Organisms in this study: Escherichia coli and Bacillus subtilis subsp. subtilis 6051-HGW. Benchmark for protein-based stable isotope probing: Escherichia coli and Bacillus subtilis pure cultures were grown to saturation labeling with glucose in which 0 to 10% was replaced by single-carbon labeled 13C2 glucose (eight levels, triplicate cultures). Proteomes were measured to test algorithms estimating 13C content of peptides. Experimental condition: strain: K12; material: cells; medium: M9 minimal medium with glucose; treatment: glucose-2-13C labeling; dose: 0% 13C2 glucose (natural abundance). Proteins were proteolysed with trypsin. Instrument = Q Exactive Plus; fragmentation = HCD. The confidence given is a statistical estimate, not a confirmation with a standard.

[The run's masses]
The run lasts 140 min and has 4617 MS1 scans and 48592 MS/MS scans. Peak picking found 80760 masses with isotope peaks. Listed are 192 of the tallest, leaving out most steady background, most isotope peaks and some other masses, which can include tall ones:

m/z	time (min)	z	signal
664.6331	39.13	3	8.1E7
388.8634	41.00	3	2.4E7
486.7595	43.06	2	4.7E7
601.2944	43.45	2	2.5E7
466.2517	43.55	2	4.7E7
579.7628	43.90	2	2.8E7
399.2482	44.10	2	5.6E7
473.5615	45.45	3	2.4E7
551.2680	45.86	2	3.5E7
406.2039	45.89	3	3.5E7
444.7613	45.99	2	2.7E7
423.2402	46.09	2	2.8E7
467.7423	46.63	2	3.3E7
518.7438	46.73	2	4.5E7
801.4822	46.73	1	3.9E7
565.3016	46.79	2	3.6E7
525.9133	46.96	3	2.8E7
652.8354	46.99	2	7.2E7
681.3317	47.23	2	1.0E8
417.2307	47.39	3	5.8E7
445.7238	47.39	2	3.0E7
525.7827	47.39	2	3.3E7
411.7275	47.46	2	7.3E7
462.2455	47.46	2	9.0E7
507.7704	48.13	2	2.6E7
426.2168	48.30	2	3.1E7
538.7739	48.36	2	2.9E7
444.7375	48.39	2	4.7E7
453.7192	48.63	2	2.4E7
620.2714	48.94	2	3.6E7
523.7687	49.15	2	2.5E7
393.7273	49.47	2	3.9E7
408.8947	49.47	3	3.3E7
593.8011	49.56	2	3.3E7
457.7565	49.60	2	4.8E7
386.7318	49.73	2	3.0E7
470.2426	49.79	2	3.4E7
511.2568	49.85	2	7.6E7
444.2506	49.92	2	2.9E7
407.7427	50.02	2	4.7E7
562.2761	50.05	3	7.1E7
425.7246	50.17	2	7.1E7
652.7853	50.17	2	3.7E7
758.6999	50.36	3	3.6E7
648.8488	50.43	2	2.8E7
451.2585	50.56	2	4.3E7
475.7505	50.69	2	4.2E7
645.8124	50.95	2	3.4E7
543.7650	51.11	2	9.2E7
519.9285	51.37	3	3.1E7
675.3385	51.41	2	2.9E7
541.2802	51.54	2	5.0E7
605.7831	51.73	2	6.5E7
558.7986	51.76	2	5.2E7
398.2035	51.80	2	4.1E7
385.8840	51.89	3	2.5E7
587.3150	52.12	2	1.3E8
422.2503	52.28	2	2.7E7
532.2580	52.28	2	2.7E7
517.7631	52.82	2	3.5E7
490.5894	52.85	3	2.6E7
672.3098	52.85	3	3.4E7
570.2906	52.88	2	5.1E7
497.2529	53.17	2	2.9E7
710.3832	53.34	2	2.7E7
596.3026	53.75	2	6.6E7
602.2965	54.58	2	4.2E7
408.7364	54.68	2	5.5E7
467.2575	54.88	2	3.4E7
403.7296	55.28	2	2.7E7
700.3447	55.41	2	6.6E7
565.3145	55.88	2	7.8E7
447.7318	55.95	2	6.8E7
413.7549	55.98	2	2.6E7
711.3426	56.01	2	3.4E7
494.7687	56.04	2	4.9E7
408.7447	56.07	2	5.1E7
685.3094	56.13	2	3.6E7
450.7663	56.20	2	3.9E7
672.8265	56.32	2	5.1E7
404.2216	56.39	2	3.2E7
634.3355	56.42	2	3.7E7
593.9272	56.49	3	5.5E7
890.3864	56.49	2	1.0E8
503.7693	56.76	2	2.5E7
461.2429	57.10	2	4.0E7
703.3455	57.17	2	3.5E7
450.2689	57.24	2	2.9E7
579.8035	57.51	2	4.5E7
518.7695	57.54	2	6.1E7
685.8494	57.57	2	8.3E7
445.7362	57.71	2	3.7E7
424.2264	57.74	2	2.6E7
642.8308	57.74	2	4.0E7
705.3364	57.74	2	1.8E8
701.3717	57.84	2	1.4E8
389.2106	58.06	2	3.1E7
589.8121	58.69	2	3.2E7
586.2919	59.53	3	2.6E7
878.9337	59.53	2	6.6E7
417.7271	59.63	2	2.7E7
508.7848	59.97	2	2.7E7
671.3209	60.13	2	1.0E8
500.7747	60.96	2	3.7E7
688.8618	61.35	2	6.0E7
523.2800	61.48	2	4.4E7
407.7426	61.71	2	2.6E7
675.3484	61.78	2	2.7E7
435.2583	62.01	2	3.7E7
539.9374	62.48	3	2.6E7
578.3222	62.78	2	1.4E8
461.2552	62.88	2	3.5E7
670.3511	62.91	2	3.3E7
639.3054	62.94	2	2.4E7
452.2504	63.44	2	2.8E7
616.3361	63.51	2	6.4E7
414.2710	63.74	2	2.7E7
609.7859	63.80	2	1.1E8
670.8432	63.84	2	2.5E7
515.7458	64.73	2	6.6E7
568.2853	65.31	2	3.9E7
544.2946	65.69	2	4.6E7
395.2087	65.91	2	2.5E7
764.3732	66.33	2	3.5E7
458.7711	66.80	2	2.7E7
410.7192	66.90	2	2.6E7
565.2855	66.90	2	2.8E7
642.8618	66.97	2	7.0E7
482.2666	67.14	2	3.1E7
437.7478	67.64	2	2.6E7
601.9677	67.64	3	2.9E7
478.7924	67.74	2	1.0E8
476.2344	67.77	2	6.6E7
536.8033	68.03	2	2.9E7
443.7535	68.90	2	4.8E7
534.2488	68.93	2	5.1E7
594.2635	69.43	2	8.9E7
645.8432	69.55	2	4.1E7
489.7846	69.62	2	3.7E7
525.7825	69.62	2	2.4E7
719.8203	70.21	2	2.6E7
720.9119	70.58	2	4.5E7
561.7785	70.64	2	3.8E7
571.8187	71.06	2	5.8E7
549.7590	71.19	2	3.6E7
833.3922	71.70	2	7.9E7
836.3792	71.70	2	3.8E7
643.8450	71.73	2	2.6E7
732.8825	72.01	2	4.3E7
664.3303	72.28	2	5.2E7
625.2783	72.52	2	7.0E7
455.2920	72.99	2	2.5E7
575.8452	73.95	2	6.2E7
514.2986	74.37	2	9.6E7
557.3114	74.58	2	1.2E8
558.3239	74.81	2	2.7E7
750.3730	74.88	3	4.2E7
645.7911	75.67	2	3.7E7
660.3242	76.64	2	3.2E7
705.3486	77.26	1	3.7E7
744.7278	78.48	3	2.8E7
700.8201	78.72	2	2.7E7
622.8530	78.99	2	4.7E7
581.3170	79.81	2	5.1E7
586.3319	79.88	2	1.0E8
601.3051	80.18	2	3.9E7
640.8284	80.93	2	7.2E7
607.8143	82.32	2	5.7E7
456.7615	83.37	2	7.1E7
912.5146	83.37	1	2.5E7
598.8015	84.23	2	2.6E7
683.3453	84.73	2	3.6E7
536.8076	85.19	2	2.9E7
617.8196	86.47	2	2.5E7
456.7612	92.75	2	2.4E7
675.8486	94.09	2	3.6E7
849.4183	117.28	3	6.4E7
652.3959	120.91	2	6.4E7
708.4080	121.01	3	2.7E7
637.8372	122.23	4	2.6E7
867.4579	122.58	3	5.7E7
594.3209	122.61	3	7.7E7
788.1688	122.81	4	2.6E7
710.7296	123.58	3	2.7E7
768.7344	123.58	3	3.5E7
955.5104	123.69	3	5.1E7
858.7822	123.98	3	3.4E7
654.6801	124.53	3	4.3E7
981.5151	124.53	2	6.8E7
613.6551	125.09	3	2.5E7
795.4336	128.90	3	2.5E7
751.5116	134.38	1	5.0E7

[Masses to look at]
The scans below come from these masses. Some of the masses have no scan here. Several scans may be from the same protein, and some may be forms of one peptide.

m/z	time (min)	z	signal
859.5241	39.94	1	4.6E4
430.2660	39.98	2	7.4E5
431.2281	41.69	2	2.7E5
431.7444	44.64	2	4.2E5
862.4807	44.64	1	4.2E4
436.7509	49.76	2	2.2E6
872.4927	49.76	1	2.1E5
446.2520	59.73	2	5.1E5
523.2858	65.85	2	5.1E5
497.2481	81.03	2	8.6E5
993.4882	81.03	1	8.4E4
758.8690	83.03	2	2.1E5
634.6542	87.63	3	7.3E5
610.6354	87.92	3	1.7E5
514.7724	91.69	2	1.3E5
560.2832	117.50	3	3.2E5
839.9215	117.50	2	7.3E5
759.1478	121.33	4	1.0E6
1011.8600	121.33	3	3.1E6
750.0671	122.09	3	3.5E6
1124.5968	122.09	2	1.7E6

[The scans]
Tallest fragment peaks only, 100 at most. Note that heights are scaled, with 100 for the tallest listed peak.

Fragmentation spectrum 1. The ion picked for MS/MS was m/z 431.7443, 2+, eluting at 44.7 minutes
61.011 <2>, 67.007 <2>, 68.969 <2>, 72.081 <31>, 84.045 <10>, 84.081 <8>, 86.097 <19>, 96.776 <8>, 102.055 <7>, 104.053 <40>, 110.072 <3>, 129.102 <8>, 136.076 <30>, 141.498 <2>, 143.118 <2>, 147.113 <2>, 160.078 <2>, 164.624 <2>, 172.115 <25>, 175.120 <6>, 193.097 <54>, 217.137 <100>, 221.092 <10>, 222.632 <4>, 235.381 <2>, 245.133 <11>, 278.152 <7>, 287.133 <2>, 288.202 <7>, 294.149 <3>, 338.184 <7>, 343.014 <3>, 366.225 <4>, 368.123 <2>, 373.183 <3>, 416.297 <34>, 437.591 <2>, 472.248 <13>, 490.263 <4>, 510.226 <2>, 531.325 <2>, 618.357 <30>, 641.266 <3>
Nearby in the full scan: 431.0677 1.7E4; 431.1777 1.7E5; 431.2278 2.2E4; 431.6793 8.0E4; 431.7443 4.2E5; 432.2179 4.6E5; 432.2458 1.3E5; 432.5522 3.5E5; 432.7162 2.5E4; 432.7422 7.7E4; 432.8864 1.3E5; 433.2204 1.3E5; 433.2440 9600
Putative IDs:
#1 MISDIRK: 0.95
Protein: Ribosome-recycling factor (frr, P0A807)
Ion assignments: 217.14 = a2; 104.05 = immonium M; 416.30 = y3; 618.36 = y5; 86.10 = immonium L/I; 472.25 = internal-SDIR; 245.13 = b2; 129.10 = y1-H2O; 84.08 = immonium K-NH3; 366.23 = y6++; 531.33 = y4; 147.11 = y1

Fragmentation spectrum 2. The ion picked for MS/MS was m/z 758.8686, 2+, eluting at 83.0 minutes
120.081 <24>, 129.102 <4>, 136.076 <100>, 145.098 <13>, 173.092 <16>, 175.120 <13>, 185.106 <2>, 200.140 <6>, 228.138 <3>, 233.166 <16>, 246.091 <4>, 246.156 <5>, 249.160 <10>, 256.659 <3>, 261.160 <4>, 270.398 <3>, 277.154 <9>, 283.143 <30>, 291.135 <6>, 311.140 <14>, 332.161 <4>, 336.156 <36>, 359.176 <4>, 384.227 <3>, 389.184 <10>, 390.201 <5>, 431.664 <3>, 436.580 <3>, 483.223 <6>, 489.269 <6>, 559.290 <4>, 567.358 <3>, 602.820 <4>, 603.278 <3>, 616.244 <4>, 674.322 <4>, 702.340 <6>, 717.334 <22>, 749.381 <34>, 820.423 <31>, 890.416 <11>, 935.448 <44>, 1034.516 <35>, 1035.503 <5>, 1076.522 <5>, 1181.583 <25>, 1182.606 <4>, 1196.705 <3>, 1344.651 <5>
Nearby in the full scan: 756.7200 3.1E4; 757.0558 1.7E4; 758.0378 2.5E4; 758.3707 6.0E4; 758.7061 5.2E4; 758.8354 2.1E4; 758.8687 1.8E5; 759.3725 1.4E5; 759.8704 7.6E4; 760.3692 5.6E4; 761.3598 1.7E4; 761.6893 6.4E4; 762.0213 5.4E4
Putative IDs:
#1 TAYFVDAPYQVDK: 0.98
Protein: Protease 3 (ptrA, Q8X6M8)
Ion assignments: 136.08 = immonium Y; 935.45 = y8; 336.16 = b3; 1034.52 = y9; 749.38 = y6; 820.42 = y7; 283.14 = internal-YF-CO; 1181.58 = y10; 120.08 = immonium F; 173.09 = b2; 311.14 = internal-YF; 145.10 = a2; 389.18 = internal-PYQ; 489.27 = y4; 483.22 = b4; 1344.65 = y11; 129.10 = y1-H2O; 332.16 = internal-APY; 603.28 = internal-PYQVD

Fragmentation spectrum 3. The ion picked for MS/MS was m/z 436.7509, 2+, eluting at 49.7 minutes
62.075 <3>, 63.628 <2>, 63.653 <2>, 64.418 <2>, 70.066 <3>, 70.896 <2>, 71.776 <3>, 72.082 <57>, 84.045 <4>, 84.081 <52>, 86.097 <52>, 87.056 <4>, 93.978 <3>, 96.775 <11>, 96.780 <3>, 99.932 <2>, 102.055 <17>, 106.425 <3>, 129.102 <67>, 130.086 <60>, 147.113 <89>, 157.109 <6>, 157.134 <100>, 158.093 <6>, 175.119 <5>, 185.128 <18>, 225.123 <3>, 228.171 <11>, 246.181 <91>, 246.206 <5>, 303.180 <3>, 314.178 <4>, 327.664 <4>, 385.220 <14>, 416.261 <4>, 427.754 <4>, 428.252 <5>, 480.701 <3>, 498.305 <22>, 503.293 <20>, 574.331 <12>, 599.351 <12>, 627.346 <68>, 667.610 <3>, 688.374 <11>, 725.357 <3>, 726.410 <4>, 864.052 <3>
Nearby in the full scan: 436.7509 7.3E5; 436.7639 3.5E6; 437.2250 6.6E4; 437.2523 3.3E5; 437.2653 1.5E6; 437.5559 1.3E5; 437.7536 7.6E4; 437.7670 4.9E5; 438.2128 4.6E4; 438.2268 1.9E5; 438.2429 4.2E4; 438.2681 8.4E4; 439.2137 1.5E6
Putative IDs:
#1 AINASLQR: 0.99
Protein: Orotidine 5'-phosphate decarboxylase (pyrF, P08244)
Ion assignments: 157.13 = a2; 86.10 = immonium L/I; 503.29 = y4; 185.13 = b2; 574.33 = y5; 688.37 = y6; 157.11 = y1-H2O; 158.09 = y1-NH3; 175.12 = y1; 87.06 = immonium N; 416.26 = y3; 84.05 = immonium Q-NH3; 303.18 = y2

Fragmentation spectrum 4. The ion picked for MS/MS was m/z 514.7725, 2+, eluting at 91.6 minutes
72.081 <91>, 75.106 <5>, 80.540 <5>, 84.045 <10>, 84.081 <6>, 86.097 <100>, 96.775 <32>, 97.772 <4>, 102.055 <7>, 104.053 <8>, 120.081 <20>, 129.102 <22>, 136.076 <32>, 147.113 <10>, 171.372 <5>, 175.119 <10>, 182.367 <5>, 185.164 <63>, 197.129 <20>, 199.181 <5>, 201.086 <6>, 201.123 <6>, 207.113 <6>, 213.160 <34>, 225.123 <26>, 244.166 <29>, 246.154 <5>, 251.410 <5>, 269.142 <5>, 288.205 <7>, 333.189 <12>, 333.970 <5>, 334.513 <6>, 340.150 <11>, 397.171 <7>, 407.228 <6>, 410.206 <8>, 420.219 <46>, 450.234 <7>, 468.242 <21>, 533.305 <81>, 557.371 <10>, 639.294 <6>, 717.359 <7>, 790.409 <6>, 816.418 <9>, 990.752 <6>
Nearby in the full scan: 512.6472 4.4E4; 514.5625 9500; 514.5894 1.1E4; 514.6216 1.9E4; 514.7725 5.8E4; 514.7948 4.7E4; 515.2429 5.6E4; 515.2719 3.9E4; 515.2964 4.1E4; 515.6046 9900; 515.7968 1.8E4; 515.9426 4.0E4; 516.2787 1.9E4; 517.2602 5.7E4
Putative IDs:
#1 [-17.0265]-QLDGVLSSAR: 0.99
Protein: L-lactate dehydrogenase (lldD, P33232)
Ion assignments: 86.10 = immonium L/I; 72.08 = immonium V; 533.31 = y5; 185.16 = internal-VL-CO; 420.22 = y4; 213.16 = internal-VL; 225.12 = b2; 197.13 = a2; 333.19 = y3; 340.15 = b3; 175.12 = y1; 84.05 = a1; 397.17 = b4; 201.12 = internal-LS; 207.11 = b2-H2O; 246.15 = y2

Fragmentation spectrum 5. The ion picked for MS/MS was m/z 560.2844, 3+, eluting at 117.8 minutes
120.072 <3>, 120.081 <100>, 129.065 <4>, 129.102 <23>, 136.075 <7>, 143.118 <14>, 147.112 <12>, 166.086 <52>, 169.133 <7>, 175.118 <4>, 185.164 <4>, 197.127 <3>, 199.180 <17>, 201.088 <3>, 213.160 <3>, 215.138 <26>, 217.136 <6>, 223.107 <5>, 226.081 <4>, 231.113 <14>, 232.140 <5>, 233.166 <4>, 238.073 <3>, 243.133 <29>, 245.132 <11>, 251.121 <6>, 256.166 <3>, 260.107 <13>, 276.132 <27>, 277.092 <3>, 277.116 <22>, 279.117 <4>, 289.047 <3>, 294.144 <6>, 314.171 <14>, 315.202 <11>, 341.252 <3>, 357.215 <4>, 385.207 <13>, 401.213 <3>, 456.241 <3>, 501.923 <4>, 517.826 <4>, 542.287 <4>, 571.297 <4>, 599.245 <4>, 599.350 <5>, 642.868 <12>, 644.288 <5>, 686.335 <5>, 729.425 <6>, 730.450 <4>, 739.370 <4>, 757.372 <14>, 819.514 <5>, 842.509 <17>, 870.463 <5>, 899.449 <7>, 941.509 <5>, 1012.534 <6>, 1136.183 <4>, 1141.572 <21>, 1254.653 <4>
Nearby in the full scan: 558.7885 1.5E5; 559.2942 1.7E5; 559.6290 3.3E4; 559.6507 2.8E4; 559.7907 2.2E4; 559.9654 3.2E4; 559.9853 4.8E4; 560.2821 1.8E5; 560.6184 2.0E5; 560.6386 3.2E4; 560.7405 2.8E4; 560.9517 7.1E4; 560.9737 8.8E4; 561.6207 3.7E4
Putative IDs:
#1 IEAALADKEAELMQF: 0.99
Protein: Ribosome-recycling factor (frr, P0A807)
Ion assignments: 120.08 = immonium F; 166.09 = y1; 243.13 = b2; 276.13 = y2-H2O; 215.14 = a2; 277.12 = y2-NH3; 1141.57 = b11; 314.17 = b3; 757.37 = b14++; 385.21 = b4; 260.11 = internal-MQ; 245.13 = internal-LM; 1012.53 = b10; 294.14 = y2; 217.14 = internal-LM-CO; 571.30 = b11++; 1254.65 = b12; 357.22 = a4; 201.09 = internal-EA; 256.17 = internal-AAL

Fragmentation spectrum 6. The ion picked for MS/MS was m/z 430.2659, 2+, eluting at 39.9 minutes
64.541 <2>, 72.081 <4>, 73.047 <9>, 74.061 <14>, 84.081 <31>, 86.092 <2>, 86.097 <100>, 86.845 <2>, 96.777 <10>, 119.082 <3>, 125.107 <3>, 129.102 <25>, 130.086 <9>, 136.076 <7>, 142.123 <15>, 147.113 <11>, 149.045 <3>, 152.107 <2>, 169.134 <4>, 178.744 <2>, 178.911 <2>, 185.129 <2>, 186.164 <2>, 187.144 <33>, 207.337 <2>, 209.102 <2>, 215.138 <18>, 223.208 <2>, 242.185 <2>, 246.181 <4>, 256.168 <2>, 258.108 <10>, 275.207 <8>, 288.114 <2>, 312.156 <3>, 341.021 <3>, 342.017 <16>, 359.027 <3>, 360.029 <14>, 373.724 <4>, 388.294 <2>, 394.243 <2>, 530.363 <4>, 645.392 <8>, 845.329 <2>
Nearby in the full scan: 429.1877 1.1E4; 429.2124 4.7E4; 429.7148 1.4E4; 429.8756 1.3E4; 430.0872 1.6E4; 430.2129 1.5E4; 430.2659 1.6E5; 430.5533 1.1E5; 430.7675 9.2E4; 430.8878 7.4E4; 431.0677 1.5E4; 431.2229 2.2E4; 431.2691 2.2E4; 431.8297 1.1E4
Putative IDs:
#1 LTDAAIKK: 0.99
Protein: Ribosome-recycling factor (frr, P0A807)
Ion assignments: 86.10 = immonium L/I; 187.14 = a2; 84.08 = immonium K-NH3; 129.10 = y1-H2O; 215.14 = b2; 74.06 = immonium T; 147.11 = y1; 258.11 = internal-DAA; 130.09 = y1-NH3; 275.21 = y2; 645.39 = y6; 373.72 = y7++; 530.36 = y5; 312.16 = b3-H2O; 242.19 = internal-IK; 388.29 = y3; 185.13 = internal-AI

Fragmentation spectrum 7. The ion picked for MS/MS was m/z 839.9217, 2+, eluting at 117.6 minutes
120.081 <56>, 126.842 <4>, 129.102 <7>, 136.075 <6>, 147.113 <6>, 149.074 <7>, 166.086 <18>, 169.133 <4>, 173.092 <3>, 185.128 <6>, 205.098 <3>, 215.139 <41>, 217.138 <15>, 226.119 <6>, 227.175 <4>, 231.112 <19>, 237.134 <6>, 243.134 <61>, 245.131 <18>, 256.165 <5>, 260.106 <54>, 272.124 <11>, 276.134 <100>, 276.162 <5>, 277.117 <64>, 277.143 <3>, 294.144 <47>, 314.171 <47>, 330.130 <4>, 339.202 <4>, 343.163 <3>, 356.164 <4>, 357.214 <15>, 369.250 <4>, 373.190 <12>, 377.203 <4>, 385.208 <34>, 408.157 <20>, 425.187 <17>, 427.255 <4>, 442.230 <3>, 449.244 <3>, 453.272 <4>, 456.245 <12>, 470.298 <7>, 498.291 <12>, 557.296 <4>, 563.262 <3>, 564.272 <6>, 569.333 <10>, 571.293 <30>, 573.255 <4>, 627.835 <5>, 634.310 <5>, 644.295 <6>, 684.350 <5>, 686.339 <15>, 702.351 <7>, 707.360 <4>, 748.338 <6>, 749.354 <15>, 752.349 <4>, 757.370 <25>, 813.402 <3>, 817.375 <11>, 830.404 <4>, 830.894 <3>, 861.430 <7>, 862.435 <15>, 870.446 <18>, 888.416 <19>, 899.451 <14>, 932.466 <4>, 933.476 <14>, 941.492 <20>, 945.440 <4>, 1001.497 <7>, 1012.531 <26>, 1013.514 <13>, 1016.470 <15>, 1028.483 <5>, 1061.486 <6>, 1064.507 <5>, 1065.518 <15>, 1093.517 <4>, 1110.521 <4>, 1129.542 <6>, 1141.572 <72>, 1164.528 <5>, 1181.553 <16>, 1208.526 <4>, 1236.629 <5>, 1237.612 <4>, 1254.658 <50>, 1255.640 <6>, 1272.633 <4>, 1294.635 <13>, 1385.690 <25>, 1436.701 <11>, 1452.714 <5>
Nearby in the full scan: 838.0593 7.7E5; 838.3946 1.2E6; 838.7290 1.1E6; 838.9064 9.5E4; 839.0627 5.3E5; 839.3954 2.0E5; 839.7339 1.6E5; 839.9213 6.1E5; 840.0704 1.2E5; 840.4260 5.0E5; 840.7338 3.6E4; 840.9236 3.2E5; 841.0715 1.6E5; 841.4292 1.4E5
The same neutral mass as scan 5, at another charge and at about the same time. Recurring here: that scan's b3, b4, b10, b11, b11++, b12, y1 and y2.
Putative IDs:
#1 IEAALADKEAELMQF: 0.99
Protein: Ribosome-recycling factor (frr, P0A807)
Ion assignments: 276.13 = y2-H2O; 1141.57 = b11; 277.12 = y2-NH3; 243.13 = b2; 120.08 = immonium F; 260.11 = internal-MQ; 1254.66 = b12; 294.14 = y2; 314.17 = b3; 215.14 = a2; 385.21 = b4; 571.29 = b11++; 1012.53 = b10; 1385.69 = b13; 941.49 = b9; 408.16 = y3-NH3; 245.13 = internal-LM; 166.09 = y1; 425.19 = y3; 1181.55 = y10; 217.14 = internal-LM-CO; 357.21 = a4; 1294.64 = y11; 498.29 = b5; 373.19 = internal-LMQ; 1436.70 = y13; 272.12 = internal-EAA; 569.33 = b6; 470.30 = a5; 185.13 = internal-AL; 1164.53 = y10-NH3; 684.35 = b7; 256.17 = internal-AAL; 627.84 = b12++; 330.13 = internal-EAE; 1110.52 = y9

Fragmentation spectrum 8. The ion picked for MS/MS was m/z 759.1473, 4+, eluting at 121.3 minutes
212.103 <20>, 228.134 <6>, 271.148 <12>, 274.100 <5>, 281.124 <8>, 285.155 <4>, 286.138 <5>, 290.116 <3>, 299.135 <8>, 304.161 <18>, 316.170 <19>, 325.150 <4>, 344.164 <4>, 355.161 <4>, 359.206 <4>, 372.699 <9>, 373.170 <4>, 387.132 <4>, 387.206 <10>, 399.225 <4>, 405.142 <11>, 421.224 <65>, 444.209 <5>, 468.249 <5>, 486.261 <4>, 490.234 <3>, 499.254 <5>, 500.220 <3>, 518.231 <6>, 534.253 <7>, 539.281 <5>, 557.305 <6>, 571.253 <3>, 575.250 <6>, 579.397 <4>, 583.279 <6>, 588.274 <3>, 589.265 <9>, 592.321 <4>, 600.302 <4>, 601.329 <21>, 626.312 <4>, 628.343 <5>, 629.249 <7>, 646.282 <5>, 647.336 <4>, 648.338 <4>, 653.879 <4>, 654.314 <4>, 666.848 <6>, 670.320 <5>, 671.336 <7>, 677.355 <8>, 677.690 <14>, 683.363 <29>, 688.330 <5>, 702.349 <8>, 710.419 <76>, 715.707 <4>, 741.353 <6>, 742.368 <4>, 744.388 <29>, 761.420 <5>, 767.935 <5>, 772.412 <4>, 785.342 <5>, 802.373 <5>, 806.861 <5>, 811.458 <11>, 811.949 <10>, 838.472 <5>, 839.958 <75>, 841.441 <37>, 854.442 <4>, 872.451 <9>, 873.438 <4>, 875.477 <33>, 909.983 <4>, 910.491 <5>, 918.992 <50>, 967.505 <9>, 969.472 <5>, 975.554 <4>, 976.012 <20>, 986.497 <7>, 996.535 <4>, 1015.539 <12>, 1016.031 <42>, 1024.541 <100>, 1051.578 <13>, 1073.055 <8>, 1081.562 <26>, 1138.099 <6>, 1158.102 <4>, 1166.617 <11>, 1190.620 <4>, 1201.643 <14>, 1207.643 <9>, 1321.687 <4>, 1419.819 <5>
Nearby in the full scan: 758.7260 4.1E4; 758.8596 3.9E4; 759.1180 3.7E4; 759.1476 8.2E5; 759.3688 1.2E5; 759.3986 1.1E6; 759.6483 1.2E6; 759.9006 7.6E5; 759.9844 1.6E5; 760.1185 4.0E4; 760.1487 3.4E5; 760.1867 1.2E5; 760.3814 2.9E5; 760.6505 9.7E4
Putative IDs:
#1 AIMASDLGLNPNSAGSDIRVPLPPLTEER: 0.99
Protein: Ribosome-recycling factor (frr, P0A807)
Ion assignments: 1024.54 = y19++; 710.42 = y12++; 839.96 = y15++; 421.22 = y7++; 918.99 = y17++; 1016.03 = y19-NH3++; 841.44 = y7; 875.48 = y16++; 683.36 = y19+++; 744.39 = y6; 1081.56 = y20++; 212.10 = internal-NP; 976.01 = y18++; 316.17 = b3; 304.16 = y2; 1051.58 = y9; 1015.54 = y19-H2O++; 1166.62 = y22++; 405.14 = internal-MASD; 387.21 = b4; 967.51 = y18-NH3++; 872.45 = b9; 589.27 = b6; 372.70 = y6++; 1073.06 = y20-NH3++; 299.14 = internal-PNS; 702.35 = b7; 281.12 = internal-PNS-H2O; 986.50 = b10; 534.25 = y4; 1138.10 = y21++; 741.35 = b8-H2O; 228.13 = internal-LN; 286.14 = internal-DLG; 910.49 = y17-H2O++ M+1; 1419.82 = y12; 767.94 = y13++; 969.47 = b10-NH3; 285.16 = internal-GLN; 1158.10 = y22-NH3++; 647.34 = y5; 399.23 = internal-DLGL; 854.44 = b9-H2O; 909.98 = y17-H2O++; 373.17 = internal-SDLG; 653.88 = y11++; 290.12 = internal-MAS; 571.25 = b6-H2O

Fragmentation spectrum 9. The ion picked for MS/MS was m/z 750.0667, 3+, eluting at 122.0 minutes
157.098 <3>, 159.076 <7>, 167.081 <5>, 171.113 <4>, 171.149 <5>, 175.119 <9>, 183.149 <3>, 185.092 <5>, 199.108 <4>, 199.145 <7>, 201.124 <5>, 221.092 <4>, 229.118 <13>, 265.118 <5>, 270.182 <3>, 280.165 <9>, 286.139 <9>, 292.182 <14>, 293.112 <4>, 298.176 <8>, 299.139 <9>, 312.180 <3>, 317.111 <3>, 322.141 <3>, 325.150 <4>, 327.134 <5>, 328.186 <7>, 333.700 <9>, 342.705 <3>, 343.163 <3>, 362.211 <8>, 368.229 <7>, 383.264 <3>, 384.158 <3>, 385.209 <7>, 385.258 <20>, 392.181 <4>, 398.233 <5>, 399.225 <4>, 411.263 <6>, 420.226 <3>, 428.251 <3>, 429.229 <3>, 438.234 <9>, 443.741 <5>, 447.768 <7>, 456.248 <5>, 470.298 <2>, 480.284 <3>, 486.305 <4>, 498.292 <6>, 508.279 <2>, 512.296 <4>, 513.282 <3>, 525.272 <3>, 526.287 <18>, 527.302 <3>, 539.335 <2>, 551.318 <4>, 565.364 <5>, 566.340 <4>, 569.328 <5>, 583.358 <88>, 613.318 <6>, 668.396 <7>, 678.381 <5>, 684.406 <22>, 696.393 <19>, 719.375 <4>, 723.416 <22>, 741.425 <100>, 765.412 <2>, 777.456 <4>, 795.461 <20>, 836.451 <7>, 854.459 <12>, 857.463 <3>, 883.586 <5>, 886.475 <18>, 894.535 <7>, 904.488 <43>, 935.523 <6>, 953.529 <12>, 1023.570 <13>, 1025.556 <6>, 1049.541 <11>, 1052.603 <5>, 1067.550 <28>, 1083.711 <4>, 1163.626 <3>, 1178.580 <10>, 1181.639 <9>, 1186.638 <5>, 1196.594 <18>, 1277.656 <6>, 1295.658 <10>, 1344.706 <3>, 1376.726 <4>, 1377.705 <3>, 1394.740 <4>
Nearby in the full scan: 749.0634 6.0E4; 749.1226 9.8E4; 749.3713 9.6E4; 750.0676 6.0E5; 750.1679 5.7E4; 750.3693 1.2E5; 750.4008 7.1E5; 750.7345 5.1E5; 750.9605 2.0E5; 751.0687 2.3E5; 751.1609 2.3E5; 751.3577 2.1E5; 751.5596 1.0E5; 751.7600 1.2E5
Putative IDs:
#1 ASPSLLDGIVVEYYGTPTPLR: 0.99
Protein: Ribosome-recycling factor (frr, P0A807)
Ion assignments: 741.43 = y7; 583.36 = y5; 904.49 = y8; 1067.55 = y9; 723.42 = y7-H2O; 684.41 = y6; 385.26 = y3; 526.29 = internal-PSLLD; 1196.59 = y10; 886.48 = y8-H2O; 292.18 = y5++; 229.12 = internal-LD; 854.46 = b9; 953.53 = b10; 1049.54 = y9-H2O; 1295.66 = y11; 1178.58 = y10-H2O; 299.14 = internal-YY-CO; 175.12 = y1; 438.23 = b5-H2O; 280.17 = internal-PSL-H2O; 333.70 = y6-H2O++; 286.14 = internal-LDG; 1181.64 = b12; 362.21 = y7-H2O++; 298.18 = internal-PSL; 385.21 = internal-SPSL; 328.19 = internal-VVE; 159.08 = b2; 836.45 = b9-H2O; 368.23 = y3-NH3; 199.15 = internal-VV; 1277.66 = y11-H2O; 935.52 = b10-H2O; 411.26 = internal-PSLL; 569.33 = b6; 265.12 = internal-EY-CO; 185.09 = internal-SP; 171.15 = internal-VV-CO; 327.13 = internal-YY; 443.74 = y8-H2O++; 167.08 = internal-SP-H2O; 456.25 = b5; 1052.60 = b11; 201.12 = internal-SL; 486.31 = y4; 551.32 = b6-H2O; 171.11 = internal-GI; 1394.74 = y12; 199.11 = internal-TP; 221.09 = internal-YG; 325.15 = b4-H2O; 1376.73 = y12-H2O; 399.23 = internal-LLDG; 293.11 = internal-EY; 392.18 = internal-VEY; 270.18 = internal-GIV; 525.27 = y9-H2O++; 342.71 = y6++; 1163.63 = b12-H2O; 1344.71 = b13; 157.10 = internal-SP-CO; 1377.71 = y12-NH3; 384.16 = internal-YYG; 428.25 = a5; 322.14 = internal-YGT; 343.16 = b4

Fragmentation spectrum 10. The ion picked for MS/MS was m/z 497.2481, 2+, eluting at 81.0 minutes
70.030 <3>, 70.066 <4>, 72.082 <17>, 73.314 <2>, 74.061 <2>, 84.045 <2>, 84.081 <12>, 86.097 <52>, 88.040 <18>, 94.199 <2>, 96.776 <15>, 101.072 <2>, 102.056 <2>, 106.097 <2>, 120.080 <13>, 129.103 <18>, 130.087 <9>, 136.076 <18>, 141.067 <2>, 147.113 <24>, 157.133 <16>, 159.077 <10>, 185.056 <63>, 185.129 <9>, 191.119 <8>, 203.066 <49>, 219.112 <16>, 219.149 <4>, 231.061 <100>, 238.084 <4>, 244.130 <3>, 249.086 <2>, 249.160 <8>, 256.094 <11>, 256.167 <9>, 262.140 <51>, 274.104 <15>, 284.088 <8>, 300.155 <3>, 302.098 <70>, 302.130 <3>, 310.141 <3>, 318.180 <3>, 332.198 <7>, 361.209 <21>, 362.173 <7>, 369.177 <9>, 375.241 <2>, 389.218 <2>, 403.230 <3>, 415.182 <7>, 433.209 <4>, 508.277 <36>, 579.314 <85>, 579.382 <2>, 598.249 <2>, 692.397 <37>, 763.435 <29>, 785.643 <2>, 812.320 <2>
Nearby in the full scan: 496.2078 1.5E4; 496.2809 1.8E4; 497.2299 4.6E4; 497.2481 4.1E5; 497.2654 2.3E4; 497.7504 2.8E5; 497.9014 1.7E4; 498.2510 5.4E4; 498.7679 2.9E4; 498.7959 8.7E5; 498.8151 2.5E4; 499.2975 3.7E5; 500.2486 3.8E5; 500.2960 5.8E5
Putative IDs:
#1 DDALAFVDK: 0.99
Protein: Orotidine 5'-phosphate decarboxylase (pyrF, P08244)
Ion assignments: 231.06 = b2; 579.31 = y5; 302.10 = b3; 86.10 = immonium L/I; 262.14 = y2; 203.07 = a2; 692.40 = y6; 508.28 = y4; 763.44 = y7; 147.11 = y1; 361.21 = y3; 88.04 = a1; 129.10 = y1-H2O; 72.08 = immonium V; 157.13 = internal-AL-CO; 219.11 = internal-AF; 274.10 = a3; 120.08 = immonium F; 84.08 = immonium K-NH3; 130.09 = y1-NH3; 185.13 = internal-AL; 256.17 = internal-ALA; 191.12 = internal-AF-CO; 284.09 = b3-H2O; 332.20 = internal-LAF; 362.17 = internal-FVD; 415.18 = b4; 433.21 = internal-AFVD; 318.18 = internal-AFV; 244.13 = y2-H2O; 300.16 = internal-DAL

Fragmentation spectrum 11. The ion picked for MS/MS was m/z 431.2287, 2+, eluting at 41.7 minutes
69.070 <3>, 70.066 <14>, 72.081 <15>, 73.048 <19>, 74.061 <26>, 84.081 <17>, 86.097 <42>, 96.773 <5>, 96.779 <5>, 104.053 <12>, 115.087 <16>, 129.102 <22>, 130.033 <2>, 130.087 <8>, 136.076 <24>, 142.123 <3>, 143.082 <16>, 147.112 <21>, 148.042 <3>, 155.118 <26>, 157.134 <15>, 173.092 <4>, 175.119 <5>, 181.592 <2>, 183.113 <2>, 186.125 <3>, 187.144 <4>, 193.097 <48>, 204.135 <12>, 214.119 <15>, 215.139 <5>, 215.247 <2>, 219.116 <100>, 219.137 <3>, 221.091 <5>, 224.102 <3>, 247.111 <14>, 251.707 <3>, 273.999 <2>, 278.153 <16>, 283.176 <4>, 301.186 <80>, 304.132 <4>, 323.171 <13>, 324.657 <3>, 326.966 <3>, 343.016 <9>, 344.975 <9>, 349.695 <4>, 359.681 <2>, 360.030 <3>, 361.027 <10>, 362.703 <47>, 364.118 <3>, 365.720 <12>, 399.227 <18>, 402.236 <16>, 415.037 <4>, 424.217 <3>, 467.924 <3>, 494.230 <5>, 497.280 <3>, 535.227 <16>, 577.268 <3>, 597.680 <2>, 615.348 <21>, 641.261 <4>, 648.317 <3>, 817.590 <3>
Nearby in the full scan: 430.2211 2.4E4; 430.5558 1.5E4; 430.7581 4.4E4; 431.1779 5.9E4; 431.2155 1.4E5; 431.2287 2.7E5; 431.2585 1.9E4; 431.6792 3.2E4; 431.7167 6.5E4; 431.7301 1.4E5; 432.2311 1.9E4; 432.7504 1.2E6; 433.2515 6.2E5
Putative IDs:
#1 M[+15.9949]VGGVTPGK: 0.99
Protein: Succinate--CoA ligase [ADP-forming] subunit alpha (sucD, P0AGF1)
Ion assignments: 219.12 = a2; 301.19 = y3; 74.06 = immonium T; 129.10 = y1-H2O; 615.35 = y7; 147.11 = y1; 399.23 = p-CH4SO++; 84.08 = immonium K-NH3; 402.24 = y4; 72.08 = immonium V; 214.12 = internal-VGG; 70.07 = immonium P; 247.11 = b2; 104.05 = immonium M; 204.14 = y2; 130.09 = y1-NH3; 304.13 = b3; 283.18 = y3-H2O; 186.13 = y2-H2O; 183.11 = b2-CH4SO

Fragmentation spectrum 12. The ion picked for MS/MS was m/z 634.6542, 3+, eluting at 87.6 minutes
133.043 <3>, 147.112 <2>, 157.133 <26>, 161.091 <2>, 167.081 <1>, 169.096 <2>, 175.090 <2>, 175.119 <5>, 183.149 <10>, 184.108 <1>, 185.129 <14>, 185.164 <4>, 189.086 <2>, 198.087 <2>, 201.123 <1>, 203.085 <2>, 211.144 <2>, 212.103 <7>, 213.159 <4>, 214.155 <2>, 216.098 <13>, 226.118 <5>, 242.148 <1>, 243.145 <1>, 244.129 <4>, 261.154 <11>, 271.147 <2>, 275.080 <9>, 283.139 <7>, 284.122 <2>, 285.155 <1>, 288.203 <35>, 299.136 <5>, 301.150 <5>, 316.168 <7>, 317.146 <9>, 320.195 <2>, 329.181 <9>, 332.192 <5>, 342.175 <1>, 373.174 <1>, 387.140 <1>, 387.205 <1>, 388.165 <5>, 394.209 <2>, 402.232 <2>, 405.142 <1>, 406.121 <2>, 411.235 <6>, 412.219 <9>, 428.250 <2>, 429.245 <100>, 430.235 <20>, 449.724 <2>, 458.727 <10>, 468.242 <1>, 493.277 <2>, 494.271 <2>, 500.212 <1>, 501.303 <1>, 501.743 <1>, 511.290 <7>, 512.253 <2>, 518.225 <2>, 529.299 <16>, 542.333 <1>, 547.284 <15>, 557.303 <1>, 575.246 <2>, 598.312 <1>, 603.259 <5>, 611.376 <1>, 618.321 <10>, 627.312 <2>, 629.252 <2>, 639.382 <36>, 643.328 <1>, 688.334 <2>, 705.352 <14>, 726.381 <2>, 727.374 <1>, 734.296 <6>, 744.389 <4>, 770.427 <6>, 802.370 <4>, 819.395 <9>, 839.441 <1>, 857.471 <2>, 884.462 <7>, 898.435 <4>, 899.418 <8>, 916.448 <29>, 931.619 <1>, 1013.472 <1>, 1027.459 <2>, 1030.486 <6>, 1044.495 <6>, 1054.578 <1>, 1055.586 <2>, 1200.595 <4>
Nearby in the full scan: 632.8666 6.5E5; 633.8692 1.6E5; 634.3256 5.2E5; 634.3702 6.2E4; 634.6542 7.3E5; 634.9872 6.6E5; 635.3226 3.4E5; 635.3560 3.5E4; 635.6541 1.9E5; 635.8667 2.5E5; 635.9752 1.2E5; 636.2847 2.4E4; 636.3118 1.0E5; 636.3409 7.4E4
Compared with scan 8, this peptide measures about 1131.62 Da lighter. Recurring here: scan 8's b3 and b4. Shifted by that mass, divided by the ion's charge: scan 8's y12 to 288.20 (y2 here), y19++ to 458.73 (y9++ here).
Putative IDs:
#1 AIMASDLGLNPNSAGSDIR: 0.90
Protein: Ribosome-recycling factor (frr, P0A807)
Ion assignments: 288.20 = y2; 916.45 = y9; 157.13 = a2; 547.28 = y5; 705.35 = y7; 185.13 = b2; 216.10 = internal-SAG; 458.73 = y9++; 618.32 = y6; 819.40 = y8; 899.42 = y9-NH3; 316.17 = b3; 1030.49 = y10; 301.15 = y6-NH3++; 175.12 = y1; 299.14 = internal-PNS; 898.44 = y9-H2O; 1200.60 = y12; 802.37 = y8-NH3; 198.09 = internal-SAG-H2O; 449.72 = y9-H2O++; 1013.47 = y10-NH3; 373.17 = internal-SDLG; 285.16 = internal-GLN; 387.21 = b4; 405.14 = internal-MASD
Probable co-eluting peptide: TSQLVSQIC[+57.0215]NMPIPANK, charge 3, m/z 634.32; its peaks: 147.11 = y1; 189.09 = b2; 261.15 = y2; 317.15 = b3; 332.19 = y3; 429.25 = y4; 529.30 = b5; 542.33 = y5; 639.38 = y6; 744.39 = b7; 770.43 = y7; 857.47 = b8; 884.46 = y8; 1044.50 = y9

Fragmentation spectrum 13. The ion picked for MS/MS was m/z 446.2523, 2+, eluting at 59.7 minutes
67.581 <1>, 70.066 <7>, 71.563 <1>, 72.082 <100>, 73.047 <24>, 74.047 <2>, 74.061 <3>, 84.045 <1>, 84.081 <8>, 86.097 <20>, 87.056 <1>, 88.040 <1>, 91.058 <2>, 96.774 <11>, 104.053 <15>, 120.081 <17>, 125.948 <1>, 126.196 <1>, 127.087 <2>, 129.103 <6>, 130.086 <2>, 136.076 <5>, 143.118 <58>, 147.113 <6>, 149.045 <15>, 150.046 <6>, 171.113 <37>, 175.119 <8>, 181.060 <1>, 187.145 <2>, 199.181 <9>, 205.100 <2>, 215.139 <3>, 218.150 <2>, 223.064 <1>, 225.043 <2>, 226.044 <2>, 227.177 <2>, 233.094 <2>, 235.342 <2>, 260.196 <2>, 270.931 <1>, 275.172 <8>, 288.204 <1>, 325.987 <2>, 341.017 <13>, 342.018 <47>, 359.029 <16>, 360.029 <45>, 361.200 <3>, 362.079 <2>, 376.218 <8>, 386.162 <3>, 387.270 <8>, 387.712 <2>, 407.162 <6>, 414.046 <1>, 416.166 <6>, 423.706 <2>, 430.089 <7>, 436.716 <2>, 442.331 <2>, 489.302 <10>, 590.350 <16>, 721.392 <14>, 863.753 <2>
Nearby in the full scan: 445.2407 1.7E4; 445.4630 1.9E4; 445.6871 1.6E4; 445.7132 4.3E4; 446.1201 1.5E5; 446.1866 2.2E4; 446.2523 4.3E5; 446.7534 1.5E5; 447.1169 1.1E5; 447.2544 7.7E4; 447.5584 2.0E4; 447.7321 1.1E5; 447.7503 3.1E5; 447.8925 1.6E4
Putative IDs:
#1 VAMTLTGAK: 0.99
Protein: L-lactate dehydrogenase (lldD, P33232)
Ion assignments: 72.08 = immonium V; 143.12 = a2; 171.11 = b2; 86.10 = immonium L/I; 590.35 = y6; 104.05 = immonium M; 721.39 = y7; 489.30 = y5; 376.22 = y4; 275.17 = y3; 84.08 = immonium K-NH3; 129.10 = y1-H2O; 147.11 = y1; 74.06 = immonium T; 215.14 = internal-TL; 361.20 = y7++; 387.71 = y8-H2O++; 187.15 = internal-TL-CO; 233.09 = internal-MT; 218.15 = y2; 205.10 = internal-MT-CO; 130.09 = y1-NH3

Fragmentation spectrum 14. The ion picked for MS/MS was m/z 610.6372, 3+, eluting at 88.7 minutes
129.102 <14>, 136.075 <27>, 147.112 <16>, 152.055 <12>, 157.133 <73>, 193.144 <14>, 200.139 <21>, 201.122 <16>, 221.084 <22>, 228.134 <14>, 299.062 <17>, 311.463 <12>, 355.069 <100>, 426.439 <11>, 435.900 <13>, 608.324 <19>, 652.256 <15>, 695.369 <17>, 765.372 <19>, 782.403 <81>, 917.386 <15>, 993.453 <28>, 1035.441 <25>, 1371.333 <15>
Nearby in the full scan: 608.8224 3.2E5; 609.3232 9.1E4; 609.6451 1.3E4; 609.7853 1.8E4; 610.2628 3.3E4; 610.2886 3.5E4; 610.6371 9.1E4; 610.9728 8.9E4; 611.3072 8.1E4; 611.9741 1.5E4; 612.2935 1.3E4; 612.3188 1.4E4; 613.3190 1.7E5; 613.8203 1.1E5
Putative IDs: none found

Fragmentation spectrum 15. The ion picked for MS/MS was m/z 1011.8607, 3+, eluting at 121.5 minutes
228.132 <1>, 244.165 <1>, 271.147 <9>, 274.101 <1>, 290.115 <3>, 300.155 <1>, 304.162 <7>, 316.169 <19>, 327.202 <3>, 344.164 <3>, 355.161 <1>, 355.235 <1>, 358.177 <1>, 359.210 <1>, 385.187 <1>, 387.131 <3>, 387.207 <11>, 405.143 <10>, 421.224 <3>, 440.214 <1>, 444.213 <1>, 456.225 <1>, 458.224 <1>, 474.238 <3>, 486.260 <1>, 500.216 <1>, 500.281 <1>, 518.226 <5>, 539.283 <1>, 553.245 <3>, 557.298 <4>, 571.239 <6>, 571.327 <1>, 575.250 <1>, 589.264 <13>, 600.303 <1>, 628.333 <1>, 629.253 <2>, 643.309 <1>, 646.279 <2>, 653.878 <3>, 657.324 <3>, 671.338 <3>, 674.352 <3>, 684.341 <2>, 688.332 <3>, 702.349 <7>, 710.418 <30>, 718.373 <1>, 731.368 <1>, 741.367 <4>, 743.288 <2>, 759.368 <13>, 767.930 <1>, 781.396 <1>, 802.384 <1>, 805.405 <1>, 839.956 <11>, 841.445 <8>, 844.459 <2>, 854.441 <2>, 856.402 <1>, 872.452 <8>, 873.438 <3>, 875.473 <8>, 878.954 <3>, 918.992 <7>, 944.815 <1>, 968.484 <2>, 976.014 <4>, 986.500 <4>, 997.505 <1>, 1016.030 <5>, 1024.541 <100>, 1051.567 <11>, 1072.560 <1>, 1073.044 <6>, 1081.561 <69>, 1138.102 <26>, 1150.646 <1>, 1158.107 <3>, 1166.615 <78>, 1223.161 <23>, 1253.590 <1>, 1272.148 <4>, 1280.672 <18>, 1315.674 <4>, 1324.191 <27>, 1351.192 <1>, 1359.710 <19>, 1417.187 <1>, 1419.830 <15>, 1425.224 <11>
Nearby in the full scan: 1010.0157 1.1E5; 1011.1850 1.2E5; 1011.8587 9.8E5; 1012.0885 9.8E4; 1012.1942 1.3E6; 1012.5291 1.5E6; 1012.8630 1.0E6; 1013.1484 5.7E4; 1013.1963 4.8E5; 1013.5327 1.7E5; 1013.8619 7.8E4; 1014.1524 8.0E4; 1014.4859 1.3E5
Same neutral mass as scan 8, in a different charge state and at about the same time. Shared peaks include scan 8's y15++, y16++, y17++, y18++, y19++, y20++, y21++ and y22++.
Putative IDs:
#1 AIMASDLGLNPNSAGSDIRVPLPPLTEER: 0.99
Protein: Ribosome-recycling factor (frr, P0A807)
Ion assignments: 1024.54 = y19++; 1166.62 = y22++; 1081.56 = y20++; 710.42 = y12++; 1324.19 = y25++; 1138.10 = y21++; 1223.16 = y23++; 316.17 = b3; 1359.71 = y26++; 1280.67 = y24++; 1419.83 = y12; 589.26 = b6; 759.37 = b8; 1425.22 = y27++; 387.21 = b4; 839.96 = y15++; 1051.57 = y9; 405.14 = internal-MASD; 875.47 = y16++; 841.45 = y7; 872.45 = b9; 304.16 = y2; 702.35 = b7; 918.99 = y17++; 1073.04 = y20-NH3++; 1016.03 = y19-NH3++; 976.01 = y18++; 741.37 = b8-H2O; 1315.67 = y25-NH3++; 1272.15 = y24-NH3++; 986.50 = b10; 1158.11 = y22-NH3++; 474.24 = b5; 674.35 = a7; 421.22 = y7++; 653.88 = y11++; 290.12 = internal-MAS; 684.34 = b7-H2O; 854.44 = b9-H2O; 968.48 = b10-H2O; 844.46 = a9; 1351.19 = y26-NH3++; 1072.56 = y20-H2O++; 359.21 = a4; 228.13 = internal-LN; 767.93 = y13++; 1150.65 = y10; 456.23 = b5-H2O; 274.10 = internal-ASD

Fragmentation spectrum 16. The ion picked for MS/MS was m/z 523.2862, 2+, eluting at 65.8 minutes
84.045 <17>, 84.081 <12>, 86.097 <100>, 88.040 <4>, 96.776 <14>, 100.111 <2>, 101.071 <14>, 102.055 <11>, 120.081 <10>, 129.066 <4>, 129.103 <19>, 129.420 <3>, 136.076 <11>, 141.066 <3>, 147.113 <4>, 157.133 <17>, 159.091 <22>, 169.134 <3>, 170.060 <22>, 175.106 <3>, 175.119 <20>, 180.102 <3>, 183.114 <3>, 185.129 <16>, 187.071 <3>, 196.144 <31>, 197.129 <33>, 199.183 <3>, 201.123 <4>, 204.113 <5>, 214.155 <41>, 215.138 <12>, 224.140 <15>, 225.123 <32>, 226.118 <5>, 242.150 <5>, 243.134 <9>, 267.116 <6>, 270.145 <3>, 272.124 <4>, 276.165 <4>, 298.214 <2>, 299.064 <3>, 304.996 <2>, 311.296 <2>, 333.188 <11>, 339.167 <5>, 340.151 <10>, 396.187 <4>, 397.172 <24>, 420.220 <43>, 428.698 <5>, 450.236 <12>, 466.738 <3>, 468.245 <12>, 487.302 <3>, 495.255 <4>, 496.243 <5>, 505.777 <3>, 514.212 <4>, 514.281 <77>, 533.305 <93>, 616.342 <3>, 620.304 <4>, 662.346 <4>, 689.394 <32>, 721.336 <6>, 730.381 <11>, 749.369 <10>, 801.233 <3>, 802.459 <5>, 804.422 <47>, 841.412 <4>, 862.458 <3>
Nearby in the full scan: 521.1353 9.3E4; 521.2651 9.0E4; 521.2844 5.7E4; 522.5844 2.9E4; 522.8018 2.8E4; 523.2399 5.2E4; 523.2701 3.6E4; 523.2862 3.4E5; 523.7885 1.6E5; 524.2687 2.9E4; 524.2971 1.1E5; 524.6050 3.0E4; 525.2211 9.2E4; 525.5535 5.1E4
Relative to scan 4, this peptide measures about 17.03 Da heavier. Shared peaks include that scan's y1, y3, y4 and y5. Moved by the same mass: that scan's b2 to 242.15.
Putative IDs:
#1 QLDGVLSSAR: 0.99
Protein: L-lactate dehydrogenase (lldD, P33232)
Ion assignments: 86.10 = immonium L/I; 533.31 = y5; 514.28 = p-H2O++; 804.42 = y8; 420.22 = y4; 214.16 = a2; 689.39 = y7; 225.12 = b2-NH3; 397.17 = b4-NH3; 175.12 = y1; 84.05 = immonium Q-NH3; 224.14 = b2-H2O; 101.07 = a1; 333.19 = y3; 340.15 = b3-NH3; 242.15 = b2; 339.17 = b3-H2O; 496.24 = b5-NH3; 272.12 = internal-DGV; 495.26 = b5-H2O; 88.04 = immonium D; 396.19 = b4-H2O; 201.12 = internal-LS; 183.11 = internal-LS-H2O

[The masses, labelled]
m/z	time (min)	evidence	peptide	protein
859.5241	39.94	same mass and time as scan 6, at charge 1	LTDAAIKK	frr
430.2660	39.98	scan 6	LTDAAIKK	frr
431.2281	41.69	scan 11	M[+15.9949]VGGVTPGK	sucD
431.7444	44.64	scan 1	MISDIRK	frr
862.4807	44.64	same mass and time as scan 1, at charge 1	MISDIRK	frr
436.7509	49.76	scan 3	AINASLQR	pyrF
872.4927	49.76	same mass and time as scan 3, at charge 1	AINASLQR	pyrF
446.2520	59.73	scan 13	VAMTLTGAK	lldD
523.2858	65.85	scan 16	QLDGVLSSAR	lldD
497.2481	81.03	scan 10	DDALAFVDK	pyrF
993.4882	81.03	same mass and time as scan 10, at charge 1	DDALAFVDK	pyrF
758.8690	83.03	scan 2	TAYFVDAPYQVDK	ptrA
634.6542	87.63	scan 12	AIMASDLGLNPNSAGSDIR	frr
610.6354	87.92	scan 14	unknown	-
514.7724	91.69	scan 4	[-17.0265]-QLDGVLSSAR	lldD
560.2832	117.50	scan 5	IEAALADKEAELMQF	frr
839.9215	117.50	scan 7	IEAALADKEAELMQF	frr
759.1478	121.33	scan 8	AIMASDLGLNPNSAGSDIRVPLPPLTEER	frr
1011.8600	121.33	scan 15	AIMASDLGLNPNSAGSDIRVPLPPLTEER	frr
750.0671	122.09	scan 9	ASPSLLDGIVVEYYGTPTPLR	frr
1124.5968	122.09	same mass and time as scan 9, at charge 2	ASPSLLDGIVVEYYGTPTPLR	frr

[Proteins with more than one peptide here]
- Scans 1, 5, 6, 7, 8, 9, 12 and 15: 6 peptides of Ribosome-recycling factor (frr, P0A807). These scans cover residues 1-7, 32-52, 81-109 and 163-185 of its 185 residues.
- Scans 3 and 10: 2 peptides of Orotidine 5'-phosphate decarboxylase (pyrF, P08244). These scans cover residues 27-35 and 236-243 of its 245 residues.
- Scans 4, 13 and 16: 2 peptides of L-lactate dehydrogenase (lldD, P33232). These scans cover residues 279-288 and 357-365 of its 396 residues.